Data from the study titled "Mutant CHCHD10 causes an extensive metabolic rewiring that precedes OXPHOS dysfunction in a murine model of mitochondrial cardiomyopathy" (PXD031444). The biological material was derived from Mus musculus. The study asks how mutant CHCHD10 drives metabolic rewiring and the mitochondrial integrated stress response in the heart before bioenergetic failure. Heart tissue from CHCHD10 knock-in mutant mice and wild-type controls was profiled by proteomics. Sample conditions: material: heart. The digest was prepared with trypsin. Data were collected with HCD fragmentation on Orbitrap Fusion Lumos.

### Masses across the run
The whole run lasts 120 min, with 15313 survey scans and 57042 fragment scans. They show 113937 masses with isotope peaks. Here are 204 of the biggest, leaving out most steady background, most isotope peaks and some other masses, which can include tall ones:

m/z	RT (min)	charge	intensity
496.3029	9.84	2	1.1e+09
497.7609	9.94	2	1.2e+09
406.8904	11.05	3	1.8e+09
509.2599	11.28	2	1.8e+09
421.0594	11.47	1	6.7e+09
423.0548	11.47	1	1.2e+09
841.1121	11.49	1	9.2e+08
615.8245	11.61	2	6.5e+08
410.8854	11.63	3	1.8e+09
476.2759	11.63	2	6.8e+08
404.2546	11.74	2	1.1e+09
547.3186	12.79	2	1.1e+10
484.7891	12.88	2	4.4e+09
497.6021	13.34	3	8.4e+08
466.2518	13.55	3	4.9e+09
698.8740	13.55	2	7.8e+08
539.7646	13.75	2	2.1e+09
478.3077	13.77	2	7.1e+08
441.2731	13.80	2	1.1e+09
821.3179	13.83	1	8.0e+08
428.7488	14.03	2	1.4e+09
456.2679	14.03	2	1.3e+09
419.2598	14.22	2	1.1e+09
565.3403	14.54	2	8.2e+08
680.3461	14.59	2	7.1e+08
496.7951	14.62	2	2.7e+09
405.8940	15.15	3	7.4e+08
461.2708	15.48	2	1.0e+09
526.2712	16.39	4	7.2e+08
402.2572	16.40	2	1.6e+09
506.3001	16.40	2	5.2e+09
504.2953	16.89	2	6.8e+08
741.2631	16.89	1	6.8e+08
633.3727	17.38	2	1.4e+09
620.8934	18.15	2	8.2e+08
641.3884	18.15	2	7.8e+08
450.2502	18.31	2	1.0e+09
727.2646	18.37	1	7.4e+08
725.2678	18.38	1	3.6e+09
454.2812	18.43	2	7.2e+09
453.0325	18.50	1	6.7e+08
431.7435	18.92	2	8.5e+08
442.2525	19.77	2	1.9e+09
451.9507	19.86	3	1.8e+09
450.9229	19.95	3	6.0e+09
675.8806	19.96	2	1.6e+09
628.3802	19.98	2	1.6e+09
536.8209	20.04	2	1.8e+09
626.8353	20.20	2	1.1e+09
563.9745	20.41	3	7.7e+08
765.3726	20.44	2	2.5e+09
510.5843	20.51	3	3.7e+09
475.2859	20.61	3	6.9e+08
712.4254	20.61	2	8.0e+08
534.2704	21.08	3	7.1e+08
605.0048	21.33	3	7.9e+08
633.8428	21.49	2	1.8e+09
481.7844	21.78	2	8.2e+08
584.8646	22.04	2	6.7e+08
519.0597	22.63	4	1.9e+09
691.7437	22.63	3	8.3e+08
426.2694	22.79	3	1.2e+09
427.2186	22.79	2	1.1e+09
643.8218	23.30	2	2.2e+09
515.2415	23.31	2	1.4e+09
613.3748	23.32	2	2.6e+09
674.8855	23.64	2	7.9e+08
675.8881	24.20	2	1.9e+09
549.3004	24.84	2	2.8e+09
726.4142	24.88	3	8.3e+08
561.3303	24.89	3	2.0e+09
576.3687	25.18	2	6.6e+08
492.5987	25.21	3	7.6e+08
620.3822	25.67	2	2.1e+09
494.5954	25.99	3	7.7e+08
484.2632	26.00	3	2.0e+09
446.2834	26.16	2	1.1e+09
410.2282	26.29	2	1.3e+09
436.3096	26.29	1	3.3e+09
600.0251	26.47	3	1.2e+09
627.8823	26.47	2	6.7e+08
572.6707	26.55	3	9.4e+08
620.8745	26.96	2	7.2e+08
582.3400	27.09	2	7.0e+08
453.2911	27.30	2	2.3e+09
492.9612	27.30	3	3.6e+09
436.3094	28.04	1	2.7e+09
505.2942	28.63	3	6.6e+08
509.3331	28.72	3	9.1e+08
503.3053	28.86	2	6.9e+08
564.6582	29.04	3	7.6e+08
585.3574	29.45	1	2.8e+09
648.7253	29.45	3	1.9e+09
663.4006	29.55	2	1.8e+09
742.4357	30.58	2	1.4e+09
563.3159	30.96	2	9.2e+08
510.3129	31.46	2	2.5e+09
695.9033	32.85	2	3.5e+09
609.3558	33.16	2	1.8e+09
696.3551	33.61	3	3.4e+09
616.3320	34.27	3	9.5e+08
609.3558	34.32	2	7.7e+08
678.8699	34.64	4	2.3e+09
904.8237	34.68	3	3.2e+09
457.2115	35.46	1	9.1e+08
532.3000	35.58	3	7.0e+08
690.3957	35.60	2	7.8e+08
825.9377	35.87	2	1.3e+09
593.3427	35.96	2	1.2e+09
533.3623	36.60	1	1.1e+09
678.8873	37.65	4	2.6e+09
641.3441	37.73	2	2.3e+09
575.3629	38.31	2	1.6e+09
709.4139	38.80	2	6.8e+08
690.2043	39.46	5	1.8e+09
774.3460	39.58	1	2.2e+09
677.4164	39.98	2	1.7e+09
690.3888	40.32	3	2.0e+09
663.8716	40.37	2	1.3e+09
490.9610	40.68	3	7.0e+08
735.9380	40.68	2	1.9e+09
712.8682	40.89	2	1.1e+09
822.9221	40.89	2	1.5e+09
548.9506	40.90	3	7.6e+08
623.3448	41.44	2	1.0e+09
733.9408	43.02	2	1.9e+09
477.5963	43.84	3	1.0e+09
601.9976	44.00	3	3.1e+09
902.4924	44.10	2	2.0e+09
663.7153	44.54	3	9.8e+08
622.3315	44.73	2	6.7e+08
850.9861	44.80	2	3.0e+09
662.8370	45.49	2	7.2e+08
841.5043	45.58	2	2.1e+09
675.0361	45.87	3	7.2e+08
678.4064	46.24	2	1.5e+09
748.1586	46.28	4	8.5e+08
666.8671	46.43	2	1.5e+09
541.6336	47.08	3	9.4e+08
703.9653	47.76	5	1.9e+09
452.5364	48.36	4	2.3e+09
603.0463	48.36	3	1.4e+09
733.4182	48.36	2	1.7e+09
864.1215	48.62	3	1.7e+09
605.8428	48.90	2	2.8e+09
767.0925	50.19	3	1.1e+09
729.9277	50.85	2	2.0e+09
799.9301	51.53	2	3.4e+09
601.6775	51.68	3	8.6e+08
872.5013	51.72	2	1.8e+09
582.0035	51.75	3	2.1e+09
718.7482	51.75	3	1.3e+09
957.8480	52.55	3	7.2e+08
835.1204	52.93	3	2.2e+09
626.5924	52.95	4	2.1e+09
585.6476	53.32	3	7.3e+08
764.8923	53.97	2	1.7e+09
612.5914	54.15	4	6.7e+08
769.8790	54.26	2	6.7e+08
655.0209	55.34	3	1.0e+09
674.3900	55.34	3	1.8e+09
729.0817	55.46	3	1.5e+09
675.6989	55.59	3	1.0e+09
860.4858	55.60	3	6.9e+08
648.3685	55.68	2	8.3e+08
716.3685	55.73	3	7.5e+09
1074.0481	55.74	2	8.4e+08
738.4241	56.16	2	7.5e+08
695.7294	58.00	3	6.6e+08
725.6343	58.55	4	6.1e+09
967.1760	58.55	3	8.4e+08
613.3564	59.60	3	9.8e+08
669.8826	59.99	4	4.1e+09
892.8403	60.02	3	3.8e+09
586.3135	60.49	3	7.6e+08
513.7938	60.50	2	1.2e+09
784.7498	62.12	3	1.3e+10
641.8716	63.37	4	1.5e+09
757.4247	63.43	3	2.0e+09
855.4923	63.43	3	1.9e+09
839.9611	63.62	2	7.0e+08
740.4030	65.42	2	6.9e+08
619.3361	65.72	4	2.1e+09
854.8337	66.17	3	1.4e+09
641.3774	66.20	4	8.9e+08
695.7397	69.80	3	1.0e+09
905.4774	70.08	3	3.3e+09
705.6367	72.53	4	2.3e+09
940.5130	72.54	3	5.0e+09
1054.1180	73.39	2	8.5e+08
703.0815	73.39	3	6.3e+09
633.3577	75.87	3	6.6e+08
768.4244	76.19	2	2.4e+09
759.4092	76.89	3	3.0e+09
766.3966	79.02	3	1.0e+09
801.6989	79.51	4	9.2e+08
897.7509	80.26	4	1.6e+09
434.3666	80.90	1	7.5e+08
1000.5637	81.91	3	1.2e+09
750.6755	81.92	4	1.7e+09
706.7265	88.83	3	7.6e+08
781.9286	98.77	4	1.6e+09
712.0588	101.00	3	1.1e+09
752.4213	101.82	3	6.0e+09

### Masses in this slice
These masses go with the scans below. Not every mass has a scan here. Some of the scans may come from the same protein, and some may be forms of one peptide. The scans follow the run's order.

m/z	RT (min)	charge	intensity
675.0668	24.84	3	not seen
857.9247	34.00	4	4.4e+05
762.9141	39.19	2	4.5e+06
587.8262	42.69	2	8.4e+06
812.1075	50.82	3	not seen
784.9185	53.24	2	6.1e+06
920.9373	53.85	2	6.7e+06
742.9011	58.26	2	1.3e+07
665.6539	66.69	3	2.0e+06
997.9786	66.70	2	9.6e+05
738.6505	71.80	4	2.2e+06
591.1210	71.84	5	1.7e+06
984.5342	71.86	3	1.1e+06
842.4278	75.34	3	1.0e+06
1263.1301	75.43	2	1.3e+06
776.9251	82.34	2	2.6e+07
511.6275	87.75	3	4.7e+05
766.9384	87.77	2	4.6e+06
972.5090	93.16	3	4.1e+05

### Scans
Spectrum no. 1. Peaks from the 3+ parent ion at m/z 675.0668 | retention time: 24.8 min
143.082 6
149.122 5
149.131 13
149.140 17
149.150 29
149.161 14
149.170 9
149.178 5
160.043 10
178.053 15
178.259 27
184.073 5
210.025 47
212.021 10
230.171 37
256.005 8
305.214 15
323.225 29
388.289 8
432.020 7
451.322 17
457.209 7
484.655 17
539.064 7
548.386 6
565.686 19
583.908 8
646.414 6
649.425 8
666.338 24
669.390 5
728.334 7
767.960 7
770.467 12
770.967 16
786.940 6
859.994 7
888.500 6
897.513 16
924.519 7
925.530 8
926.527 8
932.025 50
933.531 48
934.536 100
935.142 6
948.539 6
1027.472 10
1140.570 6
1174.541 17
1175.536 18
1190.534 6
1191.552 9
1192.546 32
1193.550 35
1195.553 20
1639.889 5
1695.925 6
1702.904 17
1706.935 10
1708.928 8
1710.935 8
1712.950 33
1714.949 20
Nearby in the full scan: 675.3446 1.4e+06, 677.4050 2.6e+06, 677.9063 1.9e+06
Proposed peptide: AAADQDREAVLK[+304.2071]K[+304.2071] - 85%; anything else - 15%
Protein: Atypical kinase COQ8A, mitochondrial (Coq8a, Q60936)
What each peak is: b2 (143.08), tag ion (305.21), y1 (451.32), b5 (457.21), y4++ (548.39), y5++ (583.91), p-NH3+++ (669.39), b7 (728.33), b12++ (786.94), b10 (1027.47), b11 (1140.57)

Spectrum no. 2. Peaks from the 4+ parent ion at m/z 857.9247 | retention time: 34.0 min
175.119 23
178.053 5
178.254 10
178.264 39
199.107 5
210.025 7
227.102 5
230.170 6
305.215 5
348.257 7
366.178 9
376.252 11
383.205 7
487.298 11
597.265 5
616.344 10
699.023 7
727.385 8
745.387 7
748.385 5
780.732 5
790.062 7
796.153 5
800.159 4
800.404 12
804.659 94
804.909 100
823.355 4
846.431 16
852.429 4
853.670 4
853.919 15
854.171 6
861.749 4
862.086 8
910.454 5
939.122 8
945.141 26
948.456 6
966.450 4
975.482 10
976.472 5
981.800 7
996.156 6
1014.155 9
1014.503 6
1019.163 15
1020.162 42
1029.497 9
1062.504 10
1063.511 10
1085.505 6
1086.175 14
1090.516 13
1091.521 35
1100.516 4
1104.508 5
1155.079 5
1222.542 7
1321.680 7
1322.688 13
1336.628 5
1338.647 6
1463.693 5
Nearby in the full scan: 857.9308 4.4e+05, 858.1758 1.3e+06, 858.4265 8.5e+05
Proposed peptide: [+42.0106]-GDPERPEAARPEK[+304.2071]GEQLC[+57.0215]SETEENVVR - 90%
Protein: Ribonucleoside-diphosphate reductase subunit M2 B (Rrm2b, Q6PEE3)
What each peak is: y1 (175.12), tag ion (305.22), y4 (487.30), b5 (597.27), y5 (616.34), y6-H2O (727.39), y6 (745.39), b7 (823.36), y7 (846.43), p-NH3++++ (853.67), p-NH3++++ iso1 (853.92), p-NH3++++ iso2 (854.17), b20+++ (861.75), b20+++ iso1 (862.09), b14-NH3++ (910.45), y8 (975.48), y9 (1062.50), y9 iso1 (1063.51), b26+++ (1085.51), b10-NH3 (1104.51), y10 (1222.54), y12 (1463.69)

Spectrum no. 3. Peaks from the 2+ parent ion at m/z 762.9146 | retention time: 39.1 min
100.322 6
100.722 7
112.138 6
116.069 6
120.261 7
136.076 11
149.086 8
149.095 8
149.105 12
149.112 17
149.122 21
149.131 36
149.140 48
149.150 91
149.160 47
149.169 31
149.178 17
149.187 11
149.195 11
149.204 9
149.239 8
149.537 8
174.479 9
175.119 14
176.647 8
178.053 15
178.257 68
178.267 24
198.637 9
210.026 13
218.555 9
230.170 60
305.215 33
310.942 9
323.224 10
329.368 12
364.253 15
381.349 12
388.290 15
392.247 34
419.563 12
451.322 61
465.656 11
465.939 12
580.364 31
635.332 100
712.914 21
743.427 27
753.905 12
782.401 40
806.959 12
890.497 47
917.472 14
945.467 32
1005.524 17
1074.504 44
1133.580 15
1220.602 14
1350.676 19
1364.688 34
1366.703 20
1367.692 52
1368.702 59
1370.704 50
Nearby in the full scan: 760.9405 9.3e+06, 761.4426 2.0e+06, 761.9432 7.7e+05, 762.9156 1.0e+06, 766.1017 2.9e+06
Proposed peptide: [+304.2071]-SQDFYEK[+304.2071] - 99%
Protein: NADH dehydrogenase [ubiquinone] 1 alpha subcomplex assembly factor 2 (Ndufaf2, Q59J78)
What each peak is: immonium Y (136.08), tag ion (305.22), a1 (364.25), b1 (392.25), y1 (451.32), y2 (580.36), b3 (635.33), y3 (743.43), p-H2O++ (753.91), b4 (782.40), y4 (890.50), a5 (917.47), b5 (945.47), y5 (1005.52), b6 (1074.50), y6 (1133.58)

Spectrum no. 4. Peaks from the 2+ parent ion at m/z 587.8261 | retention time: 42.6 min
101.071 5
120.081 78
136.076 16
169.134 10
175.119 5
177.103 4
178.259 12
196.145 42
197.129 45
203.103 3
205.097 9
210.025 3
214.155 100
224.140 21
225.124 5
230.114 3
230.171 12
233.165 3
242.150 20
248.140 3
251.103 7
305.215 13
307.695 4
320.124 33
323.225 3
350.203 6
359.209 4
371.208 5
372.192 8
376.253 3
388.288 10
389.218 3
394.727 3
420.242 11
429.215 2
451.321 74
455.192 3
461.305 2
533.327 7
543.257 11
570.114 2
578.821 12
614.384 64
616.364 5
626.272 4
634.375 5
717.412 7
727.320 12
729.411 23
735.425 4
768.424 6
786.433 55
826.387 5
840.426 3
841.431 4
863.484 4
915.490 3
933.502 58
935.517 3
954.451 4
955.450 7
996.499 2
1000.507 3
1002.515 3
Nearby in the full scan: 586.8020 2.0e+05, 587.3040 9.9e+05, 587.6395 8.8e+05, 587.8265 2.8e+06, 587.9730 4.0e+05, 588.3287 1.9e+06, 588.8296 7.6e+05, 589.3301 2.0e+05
Proposed peptide: QIFGDYK[+304.2071] - 99%
Protein: Myelin proteolipid protein (Plp1, P60202)
What each peak is: a1 (101.07), immonium F (120.08), immonium Y (136.08), int(FG-CO) (177.10), int(FG) (205.10), a2 (214.16), b2-H2O (224.14), b2-NH3 (225.12), b2 (242.15), tag ion (305.22), int(FGD) (320.12), b3-H2O (371.21), b3-NH3 (372.19), b3 (389.22), b4-NH3 (429.22), y1 (451.32), b5-H2O (543.26), p-H2O++ (578.82), y2 (614.38), y3 (729.41), y4-H2O (768.42), y4 (786.43), y5-H2O (915.49), y5 (933.50)

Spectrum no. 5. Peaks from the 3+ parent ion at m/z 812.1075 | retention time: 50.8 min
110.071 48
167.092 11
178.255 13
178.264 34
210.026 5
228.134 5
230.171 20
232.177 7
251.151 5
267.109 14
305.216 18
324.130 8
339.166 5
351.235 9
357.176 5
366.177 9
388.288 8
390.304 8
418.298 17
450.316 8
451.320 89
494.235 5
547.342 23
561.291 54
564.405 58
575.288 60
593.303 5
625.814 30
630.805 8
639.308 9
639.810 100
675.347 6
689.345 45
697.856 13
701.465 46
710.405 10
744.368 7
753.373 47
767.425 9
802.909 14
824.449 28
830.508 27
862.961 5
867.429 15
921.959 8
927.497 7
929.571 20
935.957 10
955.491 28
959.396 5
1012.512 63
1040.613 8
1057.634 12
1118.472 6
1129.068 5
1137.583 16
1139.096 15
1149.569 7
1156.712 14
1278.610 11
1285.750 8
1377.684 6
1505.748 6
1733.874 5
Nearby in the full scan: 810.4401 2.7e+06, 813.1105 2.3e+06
Proposed peptide: [+304.2071]-LEYGGMGHEVQVEHIK[+304.2071] - 99%
Protein: Carboxymethylenebutenolidase homolog (Cmbl, Q8R1G2)
What each peak is: immonium H (110.07), int(VQ) (228.13), int(HI) (251.15), int(HE) (267.11), tag ion (305.22), int(GHE) (324.13), int(EVQ-H2O) (339.17), y3++ (351.24), int(EVQ) (357.18), int(HEV) (366.18), a1 (390.30), b1 (418.30), y1 (451.32), int(HEVQ) (494.24), b2 (547.34), y2 (564.41), b8++ (575.29), b9-H2O++ (630.81), b9++ (639.81), b10++ (689.35), y3 (701.47), b3 (710.41), b11-H2O++ (744.37), b11++ (753.37), b4 (767.43), b12++ (802.91), b5 (824.45), y4 (830.51), y13++ (862.96), b13++ (867.43), a6 (927.50), y5 (929.57), b14++ (935.96), b6 (955.49), b7 (1012.51), y6-NH3 (1040.61), y6 (1057.63), b8 (1149.57), y7 (1156.71), b9 (1278.61), y8 (1285.75), b10 (1377.68), b11 (1505.75)

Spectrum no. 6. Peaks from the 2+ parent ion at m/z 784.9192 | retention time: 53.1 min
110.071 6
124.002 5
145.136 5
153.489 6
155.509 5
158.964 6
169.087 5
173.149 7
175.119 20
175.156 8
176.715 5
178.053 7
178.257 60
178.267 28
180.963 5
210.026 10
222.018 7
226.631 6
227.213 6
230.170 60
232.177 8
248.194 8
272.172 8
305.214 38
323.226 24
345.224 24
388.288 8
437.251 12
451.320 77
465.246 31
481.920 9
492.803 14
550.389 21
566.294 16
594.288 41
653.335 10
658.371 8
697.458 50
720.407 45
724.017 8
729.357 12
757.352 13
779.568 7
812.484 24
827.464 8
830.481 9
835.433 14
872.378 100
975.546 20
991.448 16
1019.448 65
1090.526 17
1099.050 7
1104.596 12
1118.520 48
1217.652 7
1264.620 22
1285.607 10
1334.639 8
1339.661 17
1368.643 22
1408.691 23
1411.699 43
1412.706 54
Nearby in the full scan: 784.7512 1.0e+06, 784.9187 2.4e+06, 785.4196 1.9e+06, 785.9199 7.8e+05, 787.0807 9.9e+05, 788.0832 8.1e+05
Proposed peptide: [+304.2071]-C[+57.0215]EYDFVK[+304.2071] - 99%
Protein: Mannan-binding lectin serine protease 2 (Masp2, Q91WP0)
What each peak is: tag ion (305.21), a1 (437.25), y1 (451.32), b1 (465.25), y2 (550.39), a2 (566.29), b2 (594.29), y3 (697.46), a3 (729.36), b3 (757.35), y4 (812.48), b4 (872.38), y5 (975.55), a5 (991.45), b5 (1019.45), a6 (1090.53), y6 (1104.60), b6 (1118.52)

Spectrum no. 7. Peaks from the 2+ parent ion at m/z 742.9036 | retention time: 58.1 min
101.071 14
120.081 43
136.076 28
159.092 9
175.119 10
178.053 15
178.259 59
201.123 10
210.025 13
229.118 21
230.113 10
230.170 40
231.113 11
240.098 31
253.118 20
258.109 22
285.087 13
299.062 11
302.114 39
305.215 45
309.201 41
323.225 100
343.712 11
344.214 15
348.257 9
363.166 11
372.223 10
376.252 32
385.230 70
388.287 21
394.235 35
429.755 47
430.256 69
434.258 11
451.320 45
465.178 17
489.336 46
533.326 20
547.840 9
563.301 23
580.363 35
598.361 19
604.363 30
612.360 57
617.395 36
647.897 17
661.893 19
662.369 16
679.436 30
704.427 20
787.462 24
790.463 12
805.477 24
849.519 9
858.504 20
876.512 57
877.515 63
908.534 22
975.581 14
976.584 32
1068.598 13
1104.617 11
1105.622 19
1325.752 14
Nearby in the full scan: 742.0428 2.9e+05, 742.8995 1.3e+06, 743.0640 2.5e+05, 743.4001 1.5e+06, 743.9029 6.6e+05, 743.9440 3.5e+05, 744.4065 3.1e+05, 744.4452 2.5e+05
Proposed peptide: [+304.2071]-ALQSTAVEQFS - 99%
Protein: Atypical kinase COQ8A, mitochondrial (Coq8a, Q60936)
What each peak is: immonium Q (101.07), immonium F (120.08), y2 (253.12), tag ion (305.22), a1 (348.26), y3-H2O (363.17), b1 (376.25), b2 (489.34), b3 (617.40), b4 (704.43), b5-H2O (787.46), b5 (805.48), b6-H2O (858.50), b6 (876.51), b6 iso1 (877.52), b7 (975.58), b8 (1104.62)

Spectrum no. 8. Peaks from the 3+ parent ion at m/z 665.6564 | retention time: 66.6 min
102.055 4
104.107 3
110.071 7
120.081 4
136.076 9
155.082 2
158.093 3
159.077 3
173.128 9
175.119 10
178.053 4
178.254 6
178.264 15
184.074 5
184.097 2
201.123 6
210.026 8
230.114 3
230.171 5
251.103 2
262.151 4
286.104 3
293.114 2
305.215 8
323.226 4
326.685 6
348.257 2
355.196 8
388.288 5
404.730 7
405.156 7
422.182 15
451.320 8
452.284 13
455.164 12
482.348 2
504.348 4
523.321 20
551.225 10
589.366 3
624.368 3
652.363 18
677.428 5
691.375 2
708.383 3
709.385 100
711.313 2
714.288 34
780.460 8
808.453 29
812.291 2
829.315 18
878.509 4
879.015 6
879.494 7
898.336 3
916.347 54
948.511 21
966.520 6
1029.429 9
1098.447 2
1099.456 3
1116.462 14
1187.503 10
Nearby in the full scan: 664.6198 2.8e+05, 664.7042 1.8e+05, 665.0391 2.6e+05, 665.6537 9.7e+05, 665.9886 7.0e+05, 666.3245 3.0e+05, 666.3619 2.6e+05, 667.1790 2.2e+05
Proposed peptide: [+304.2071]-FAEGVASLSDYEC[+57.0215]SR - 99%
Protein: T-complex protein 11-like protein 2 (Tcp11l2, Q8K1H7)
What each peak is: immonium E (102.06), immonium F (120.08), immonium Y (136.08), y1-NH3 (158.09), int(AS) (159.08), int(SL-CO) (173.13), y1 (175.12), int(SL) (201.12), y2 (262.15), int(YE) (293.11), tag ion (305.22), y3-NH3 (405.16), y3 (422.18), b1 (452.28), b2 (523.32), y4 (551.23), a3 (624.37), b3 (652.36), b4-H2O (691.38), b4 (709.39), y5 (714.29), a5 (780.46), b5 (808.45), y6-NH3 (812.29), y6 (829.32), b6 (879.49), y7-H2O (898.34), y7 (916.35), b7-H2O (948.51), b7 (966.52), y8 (1029.43), y9-H2O (1098.45), y9-H2O iso1 (1099.46), y9 (1116.46), y10 (1187.50)

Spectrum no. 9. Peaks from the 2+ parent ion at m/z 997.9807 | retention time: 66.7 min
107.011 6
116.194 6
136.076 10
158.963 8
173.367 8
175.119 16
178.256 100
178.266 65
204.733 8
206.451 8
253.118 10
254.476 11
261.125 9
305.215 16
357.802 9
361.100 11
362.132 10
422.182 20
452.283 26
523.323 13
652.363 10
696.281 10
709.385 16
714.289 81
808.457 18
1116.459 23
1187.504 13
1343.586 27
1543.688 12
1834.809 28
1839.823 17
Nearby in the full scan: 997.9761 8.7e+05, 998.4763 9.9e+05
Same neutral mass as scan 8, in a different charge state and at about the same time. Shared peaks include scan 8's b3, b4, b5, y1, y3, y5, y9 and y10.
Proposed peptide: [+304.2071]-FAEGVASLSDYEC[+57.0215]SR - 99%
Protein: T-complex protein 11-like protein 2 (Tcp11l2, Q8K1H7)
What each peak is: immonium Y (136.08), y1 (175.12), tag ion (305.22), y3 (422.18), b1 (452.28), b2 (523.32), b3 (652.36), y5-H2O (696.28), b4 (709.39), y5 (714.29), b5 (808.46), y9 (1116.46), y10 (1187.50), y12 (1343.59), y14 (1543.69)

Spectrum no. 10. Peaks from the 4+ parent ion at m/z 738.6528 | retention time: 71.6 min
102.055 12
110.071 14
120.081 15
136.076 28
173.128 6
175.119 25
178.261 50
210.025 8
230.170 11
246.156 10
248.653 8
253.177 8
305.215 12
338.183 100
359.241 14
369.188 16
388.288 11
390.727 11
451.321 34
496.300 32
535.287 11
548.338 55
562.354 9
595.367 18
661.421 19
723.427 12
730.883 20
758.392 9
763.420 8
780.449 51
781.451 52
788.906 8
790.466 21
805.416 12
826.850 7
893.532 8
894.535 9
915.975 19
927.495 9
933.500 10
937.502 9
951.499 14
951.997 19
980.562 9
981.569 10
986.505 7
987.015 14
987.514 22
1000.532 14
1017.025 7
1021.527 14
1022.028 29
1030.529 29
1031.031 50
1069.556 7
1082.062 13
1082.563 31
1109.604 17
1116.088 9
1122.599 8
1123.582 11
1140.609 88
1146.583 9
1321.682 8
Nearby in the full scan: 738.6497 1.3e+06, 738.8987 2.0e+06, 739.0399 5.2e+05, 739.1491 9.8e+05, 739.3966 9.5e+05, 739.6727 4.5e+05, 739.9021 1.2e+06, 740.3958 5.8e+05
Proposed peptide: DK[+304.2071]LEYFEERPFAAASIGQVHLAR - 99%
Protein: Atypical kinase COQ8A, mitochondrial (Coq8a, Q60936)
What each peak is: immonium E (102.06), immonium H (110.07), immonium F (120.08), immonium Y (136.08), y1 (175.12), y2 (246.16), y4++ (248.65), tag ion (305.22), y3 (359.24), y7++ (390.73), y4 (496.30), b2 (548.34), y5 (595.37), b3 (661.42), y6 (723.43), y7-NH3 (763.42), y7 (780.45), y7 iso1 (781.45), b4 (790.47), y8 (893.53), y8 iso1 (894.54), y9 (980.56), y9 iso1 (981.57), b14++ (986.51), b14++ iso1 (987.02), b14++ iso2 (987.51)

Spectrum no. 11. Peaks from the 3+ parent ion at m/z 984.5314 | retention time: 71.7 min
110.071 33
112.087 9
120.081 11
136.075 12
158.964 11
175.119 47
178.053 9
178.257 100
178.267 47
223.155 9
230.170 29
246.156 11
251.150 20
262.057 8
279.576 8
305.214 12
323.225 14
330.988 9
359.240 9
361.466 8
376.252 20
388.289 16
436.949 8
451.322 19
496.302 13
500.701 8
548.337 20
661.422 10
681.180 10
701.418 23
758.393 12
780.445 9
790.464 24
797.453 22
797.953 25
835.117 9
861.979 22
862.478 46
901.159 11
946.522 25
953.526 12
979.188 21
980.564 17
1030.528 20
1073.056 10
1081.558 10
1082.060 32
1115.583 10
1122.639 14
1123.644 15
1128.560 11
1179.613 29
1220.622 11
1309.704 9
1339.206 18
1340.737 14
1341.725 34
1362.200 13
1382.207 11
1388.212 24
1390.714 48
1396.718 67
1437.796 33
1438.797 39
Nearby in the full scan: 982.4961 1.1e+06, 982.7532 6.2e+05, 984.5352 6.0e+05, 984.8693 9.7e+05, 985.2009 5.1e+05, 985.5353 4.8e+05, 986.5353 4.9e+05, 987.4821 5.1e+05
The same neutral mass as scan 10, in a different charge state and at about the same time. Recurring here: that scan's b3, b4, y1, y2, y3, y4, y7 and y9.
Proposed peptide: DK[+304.2071]LEYFEERPFAAASIGQVHLAR - 99%
Protein: Atypical kinase COQ8A, mitochondrial (Coq8a, Q60936)
What each peak is: immonium H (110.07), immonium R-NH3 (112.09), immonium F (120.08), immonium Y (136.08), y1 (175.12), y2 (246.16), tag ion (305.21), y3 (359.24), y4 (496.30), b2 (548.34), b3 (661.42), y7 (780.45), b4 (790.46), y15++ (797.45), y15++ iso1 (797.95), y16++ (861.98), b5 (953.53), y9 (980.56), y19-NH3++ (1073.06), y19++ (1081.56), y11 (1122.64), y11 iso1 (1123.64), y13 (1340.74), y14 (1437.80), y14 iso1 (1438.80)

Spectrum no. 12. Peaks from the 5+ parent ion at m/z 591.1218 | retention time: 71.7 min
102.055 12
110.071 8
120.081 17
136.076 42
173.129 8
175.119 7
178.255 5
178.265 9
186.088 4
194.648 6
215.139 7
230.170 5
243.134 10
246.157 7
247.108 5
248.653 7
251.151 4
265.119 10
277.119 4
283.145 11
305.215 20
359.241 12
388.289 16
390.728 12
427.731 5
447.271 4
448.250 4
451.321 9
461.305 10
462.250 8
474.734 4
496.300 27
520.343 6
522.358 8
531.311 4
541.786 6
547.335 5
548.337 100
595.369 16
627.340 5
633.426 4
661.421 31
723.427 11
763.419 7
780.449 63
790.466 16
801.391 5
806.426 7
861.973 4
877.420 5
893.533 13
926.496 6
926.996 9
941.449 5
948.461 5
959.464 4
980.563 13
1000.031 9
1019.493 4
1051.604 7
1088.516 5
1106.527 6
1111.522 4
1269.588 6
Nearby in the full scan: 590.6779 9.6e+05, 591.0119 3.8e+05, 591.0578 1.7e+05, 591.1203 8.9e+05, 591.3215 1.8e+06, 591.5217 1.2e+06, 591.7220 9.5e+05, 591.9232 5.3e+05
The same neutral mass as scan 11, at another charge and at about the same time. Recurring here: scan 11's b4, y1, y2, y3, y4, y7, y9 and y16++.
Proposed peptide: DK[+304.2071]LEYFEERPFAAASIGQVHLAR - 99%
Protein: Atypical kinase COQ8A, mitochondrial (Coq8a, Q60936)
What each peak is: immonium E (102.06), immonium H (110.07), immonium F (120.08), immonium Y (136.08), y1 (175.12), int(GQ) (186.09), int(LE-CO) (215.14), int(LE) (243.13), y2 (246.16), y4++ (248.65), int(HL) (251.15), int(FE) (277.12), tag ion (305.22), y3 (359.24), y7++ (390.73), y8++ (447.27), y4 (496.30), a2 (520.34), b2-NH3 (531.31), b2 (548.34), y5 (595.37), a3 (633.43), b3 (661.42), y6 (723.43), y7-NH3 (763.42), y7 (780.45), b4 (790.47), b10++ (806.43), y16++ (861.97), y8 (893.53), y17++ (926.50), y17++ iso1 (927.00), y9 (980.56), y18++ (1000.03), y10 (1051.60)

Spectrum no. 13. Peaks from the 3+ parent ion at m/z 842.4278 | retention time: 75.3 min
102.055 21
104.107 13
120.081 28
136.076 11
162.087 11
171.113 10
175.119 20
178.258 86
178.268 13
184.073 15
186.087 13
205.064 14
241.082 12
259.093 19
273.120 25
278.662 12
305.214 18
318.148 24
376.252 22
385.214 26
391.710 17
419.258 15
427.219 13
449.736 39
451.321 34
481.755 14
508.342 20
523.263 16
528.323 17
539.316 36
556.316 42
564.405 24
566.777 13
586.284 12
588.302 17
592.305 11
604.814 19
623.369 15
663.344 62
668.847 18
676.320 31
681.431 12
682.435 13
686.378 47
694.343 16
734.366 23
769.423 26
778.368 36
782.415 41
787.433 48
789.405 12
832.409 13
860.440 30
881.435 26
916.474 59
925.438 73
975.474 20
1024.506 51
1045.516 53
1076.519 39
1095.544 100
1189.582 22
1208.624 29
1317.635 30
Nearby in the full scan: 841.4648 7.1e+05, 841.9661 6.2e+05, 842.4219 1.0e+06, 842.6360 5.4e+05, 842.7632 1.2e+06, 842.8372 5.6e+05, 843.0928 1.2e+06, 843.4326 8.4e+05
Proposed peptide: [+304.2071]-AYFTEESGQIAVFDATNTTR - 90%
Protein: 6-phosphofructo-2-kinase/fructose-2,6-bisphosphatase 2 (Pfkfb2, P70265)
What each peak is: immonium E (102.06), immonium F (120.08), immonium Y (136.08), int(AV) (171.11), y1 (175.12), int(GQ) (186.09), int(EE-H2O) (241.08), int(EE) (259.09), int(SGQ) (273.12), tag ion (305.21), b1 (376.25), b2 (539.32), y5 (592.31), y11++ (604.81), y6 (663.34), y12++ (668.85), b3 (686.38), b4-H2O (769.42), y7 (778.37), b4 (787.43), b5 (916.47), y8 (925.44), y9 (1024.51), b6 (1045.52), y10 (1095.54), b8 (1189.58), y11 (1208.62), b9 (1317.64)

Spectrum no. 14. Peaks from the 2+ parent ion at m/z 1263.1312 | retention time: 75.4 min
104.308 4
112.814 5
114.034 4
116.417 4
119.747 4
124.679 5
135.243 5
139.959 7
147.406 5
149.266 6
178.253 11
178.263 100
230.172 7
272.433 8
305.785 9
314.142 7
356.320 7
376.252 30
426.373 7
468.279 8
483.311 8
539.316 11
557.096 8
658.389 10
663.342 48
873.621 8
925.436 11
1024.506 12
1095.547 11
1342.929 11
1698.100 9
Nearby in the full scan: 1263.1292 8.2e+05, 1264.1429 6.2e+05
Same neutral mass as scan 13, in a different charge state and at about the same time. Shared peaks include scan 13's b1, b2, y6, y8, y9 and y10.
Proposed peptide: [+304.2071]-AYFTEESGQIAVFDATNTTR - 90%
Protein: 6-phosphofructo-2-kinase/fructose-2,6-bisphosphatase 2 (Pfkfb2, P70265)
What each peak is: b1 (376.25), b2 (539.32), a3 (658.39), y6 (663.34), y8 (925.44), y9 (1024.51), y10 (1095.55)

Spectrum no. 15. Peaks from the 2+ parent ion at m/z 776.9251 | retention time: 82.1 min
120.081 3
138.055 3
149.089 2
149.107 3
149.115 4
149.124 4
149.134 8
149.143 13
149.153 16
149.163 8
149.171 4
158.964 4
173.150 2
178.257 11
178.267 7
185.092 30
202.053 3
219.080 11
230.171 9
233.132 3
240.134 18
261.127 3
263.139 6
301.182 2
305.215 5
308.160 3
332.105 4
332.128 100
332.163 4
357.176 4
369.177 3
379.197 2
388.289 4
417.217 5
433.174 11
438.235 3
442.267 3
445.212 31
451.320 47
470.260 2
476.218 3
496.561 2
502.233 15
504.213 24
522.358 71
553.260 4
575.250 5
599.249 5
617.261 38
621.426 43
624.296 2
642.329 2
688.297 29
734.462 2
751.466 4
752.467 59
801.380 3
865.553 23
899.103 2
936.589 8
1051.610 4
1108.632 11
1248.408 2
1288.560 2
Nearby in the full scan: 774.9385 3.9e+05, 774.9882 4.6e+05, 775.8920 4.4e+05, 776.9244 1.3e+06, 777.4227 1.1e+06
Proposed peptide: [+42.0106]-AAM[+15.9949]LGDAIMVAK[+304.2071] - 99%
Protein: Atypical kinase COQ8A, mitochondrial (Coq8a, Q60936)
What each peak is: b2 (185.09), int(AM[+15.9949]) (219.08), int(M[+15.9949]L-CO) (233.13), int(M[+15.9949]L) (261.13), tag ion (305.22), b3 (332.13), int(AM[+15.9949]L) (332.16), int(LGDA) (357.18), a4 (417.22), int(M[+15.9949]LGD) (433.17), b5-CH4SO (438.24), b4 (445.21), y1 (451.32), b5 (502.23), y2 (522.36), b6-CH4SO (553.26), b6-H2O (599.25), b6 (617.26), y3 (621.43), b7-CH4SO (624.30), b7 (688.30), y4 (752.47), b8 (801.38), y5 (865.55), y6 (936.59), y7 (1051.61), y8 (1108.63)

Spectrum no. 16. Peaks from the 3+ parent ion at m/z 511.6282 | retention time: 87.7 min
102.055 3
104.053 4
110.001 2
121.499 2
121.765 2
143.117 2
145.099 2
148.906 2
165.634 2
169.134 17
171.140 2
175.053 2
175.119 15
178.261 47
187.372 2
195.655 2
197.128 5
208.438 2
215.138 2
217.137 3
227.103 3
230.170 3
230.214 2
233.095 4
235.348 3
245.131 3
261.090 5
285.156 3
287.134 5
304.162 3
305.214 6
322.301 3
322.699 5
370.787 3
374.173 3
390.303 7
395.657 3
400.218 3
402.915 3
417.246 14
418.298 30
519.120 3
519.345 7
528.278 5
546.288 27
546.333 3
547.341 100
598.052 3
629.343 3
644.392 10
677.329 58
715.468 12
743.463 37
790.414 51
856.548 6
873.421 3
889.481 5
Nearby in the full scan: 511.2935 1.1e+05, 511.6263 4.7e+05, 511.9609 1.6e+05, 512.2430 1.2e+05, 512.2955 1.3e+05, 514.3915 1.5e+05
Proposed peptide: [+304.2071]-LEPVIMELER - 99%
Protein: 6-phosphofructo-2-kinase/fructose-2,6-bisphosphatase 2 (Pfkfb2, P70265) (or a close relative)
What each peak is: immonium E (102.06), immonium M (104.05), int(PV-CO) (169.13), y1 (175.12), int(PV) (197.13), int(IM-CO) (217.14), int(EP) (227.10), int(ME-CO) (233.10), int(IM) (245.13), int(ME) (261.09), y2-NH3 (287.13), y2 (304.16), tag ion (305.21), int(IME) (374.17), a1 (390.30), y3-NH3 (400.22), y3 (417.25), b1 (418.30), a2 (519.35), y4-H2O (528.28), y4 (546.29), b2 (547.34), b3 (644.39), y5 (677.33), a4 (715.47), b4 (743.46), y6 (790.41), b5 (856.55), y7 (889.48)

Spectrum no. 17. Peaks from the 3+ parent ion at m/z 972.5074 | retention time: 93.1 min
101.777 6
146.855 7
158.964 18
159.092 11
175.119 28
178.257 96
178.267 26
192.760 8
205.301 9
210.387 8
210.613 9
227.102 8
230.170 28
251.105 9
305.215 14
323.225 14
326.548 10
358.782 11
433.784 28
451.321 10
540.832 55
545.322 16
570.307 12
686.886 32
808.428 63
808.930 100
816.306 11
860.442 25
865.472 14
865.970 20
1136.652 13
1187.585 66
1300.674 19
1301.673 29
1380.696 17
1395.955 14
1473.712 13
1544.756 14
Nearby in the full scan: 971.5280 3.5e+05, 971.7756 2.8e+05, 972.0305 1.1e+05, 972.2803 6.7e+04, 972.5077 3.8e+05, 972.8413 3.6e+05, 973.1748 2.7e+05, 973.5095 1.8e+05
Proposed peptide: [+304.2071]-K[+304.2071]EVDYEAGDIPTEWEAWIR - 90%
Protein: NADH dehydrogenase [ubiquinone] 1 alpha subcomplex assembly factor 2 (Ndufaf2, Q59J78)
What each peak is: immonium W (159.09), y1 (175.12), tag ion (305.22), b2++ (433.78), b4++ (540.83), y4 (545.32), b6++ (686.89), b9++ (808.43), b9++ iso1 (808.93), y6 (860.44), y9 (1187.59), y10 (1300.67), y10 iso1 (1301.67)

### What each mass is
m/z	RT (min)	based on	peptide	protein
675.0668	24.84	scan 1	AAADQDREAVLK[+304.2071]K[+304.2071]	Coq8a
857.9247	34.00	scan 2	[+42.0106]-GDPERPEAARPEK[+304.2071]GEQLC[+57.0215]SETEENVVR	Rrm2b
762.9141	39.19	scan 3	[+304.2071]-SQDFYEK[+304.2071]	Ndufaf2
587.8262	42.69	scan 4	QIFGDYK[+304.2071]	Plp1
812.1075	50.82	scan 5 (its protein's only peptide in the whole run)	[+304.2071]-LEYGGMGHEVQVEHIK[+304.2071]	Cmbl (rests on one peptide)
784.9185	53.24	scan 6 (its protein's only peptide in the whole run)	[+304.2071]-C[+57.0215]EYDFVK[+304.2071]	Masp2 (rests on one peptide)
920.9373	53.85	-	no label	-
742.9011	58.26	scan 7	[+304.2071]-ALQSTAVEQFS	Coq8a
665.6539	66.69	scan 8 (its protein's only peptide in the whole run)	[+304.2071]-FAEGVASLSDYEC[+57.0215]SR	Tcp11l2 (rests on one peptide)
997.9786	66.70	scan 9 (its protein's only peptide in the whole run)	[+304.2071]-FAEGVASLSDYEC[+57.0215]SR	Tcp11l2 (rests on one peptide)
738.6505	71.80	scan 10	DK[+304.2071]LEYFEERPFAAASIGQVHLAR	Coq8a
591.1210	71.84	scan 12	DK[+304.2071]LEYFEERPFAAASIGQVHLAR	Coq8a
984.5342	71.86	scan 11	DK[+304.2071]LEYFEERPFAAASIGQVHLAR	Coq8a
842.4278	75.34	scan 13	[+304.2071]-AYFTEESGQIAVFDATNTTR	Pfkfb2
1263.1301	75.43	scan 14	[+304.2071]-AYFTEESGQIAVFDATNTTR	Pfkfb2
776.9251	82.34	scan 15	[+42.0106]-AAM[+15.9949]LGDAIMVAK[+304.2071]	Coq8a
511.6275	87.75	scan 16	[+304.2071]-LEPVIMELER	Pfkfb2 (or a close relative)
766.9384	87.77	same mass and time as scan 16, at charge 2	[+304.2071]-LEPVIMELER	Pfkfb2 (or a close relative)
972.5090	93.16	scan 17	[+304.2071]-K[+304.2071]EVDYEAGDIPTEWEAWIR	Ndufaf2

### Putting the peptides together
- Scans 1, 7, 10, 11, 12 and 15: 4 peptides of Atypical kinase COQ8A, mitochondrial (Coq8a, Q60936). These scans cover residues 2-13, 42-52, 323-345 and 525-537 of its 645 residues.
- Scans 3 and 17: 2 peptides of NADH dehydrogenase [ubiquinone] 1 alpha subcomplex assembly factor 2 (Ndufaf2, Q59J78). These scans cover residues 58-76 and 102-108 of its 168 residues.
- Scans 13, 14 and 16: 2 peptides of 6-phosphofructo-2-kinase/fructose-2,6-bisphosphatase 2 (Pfkfb2, P70265). These scans cover residues 118-137 and 376-385 of its 519 residues. 1 of the peptides could also come from a close relative.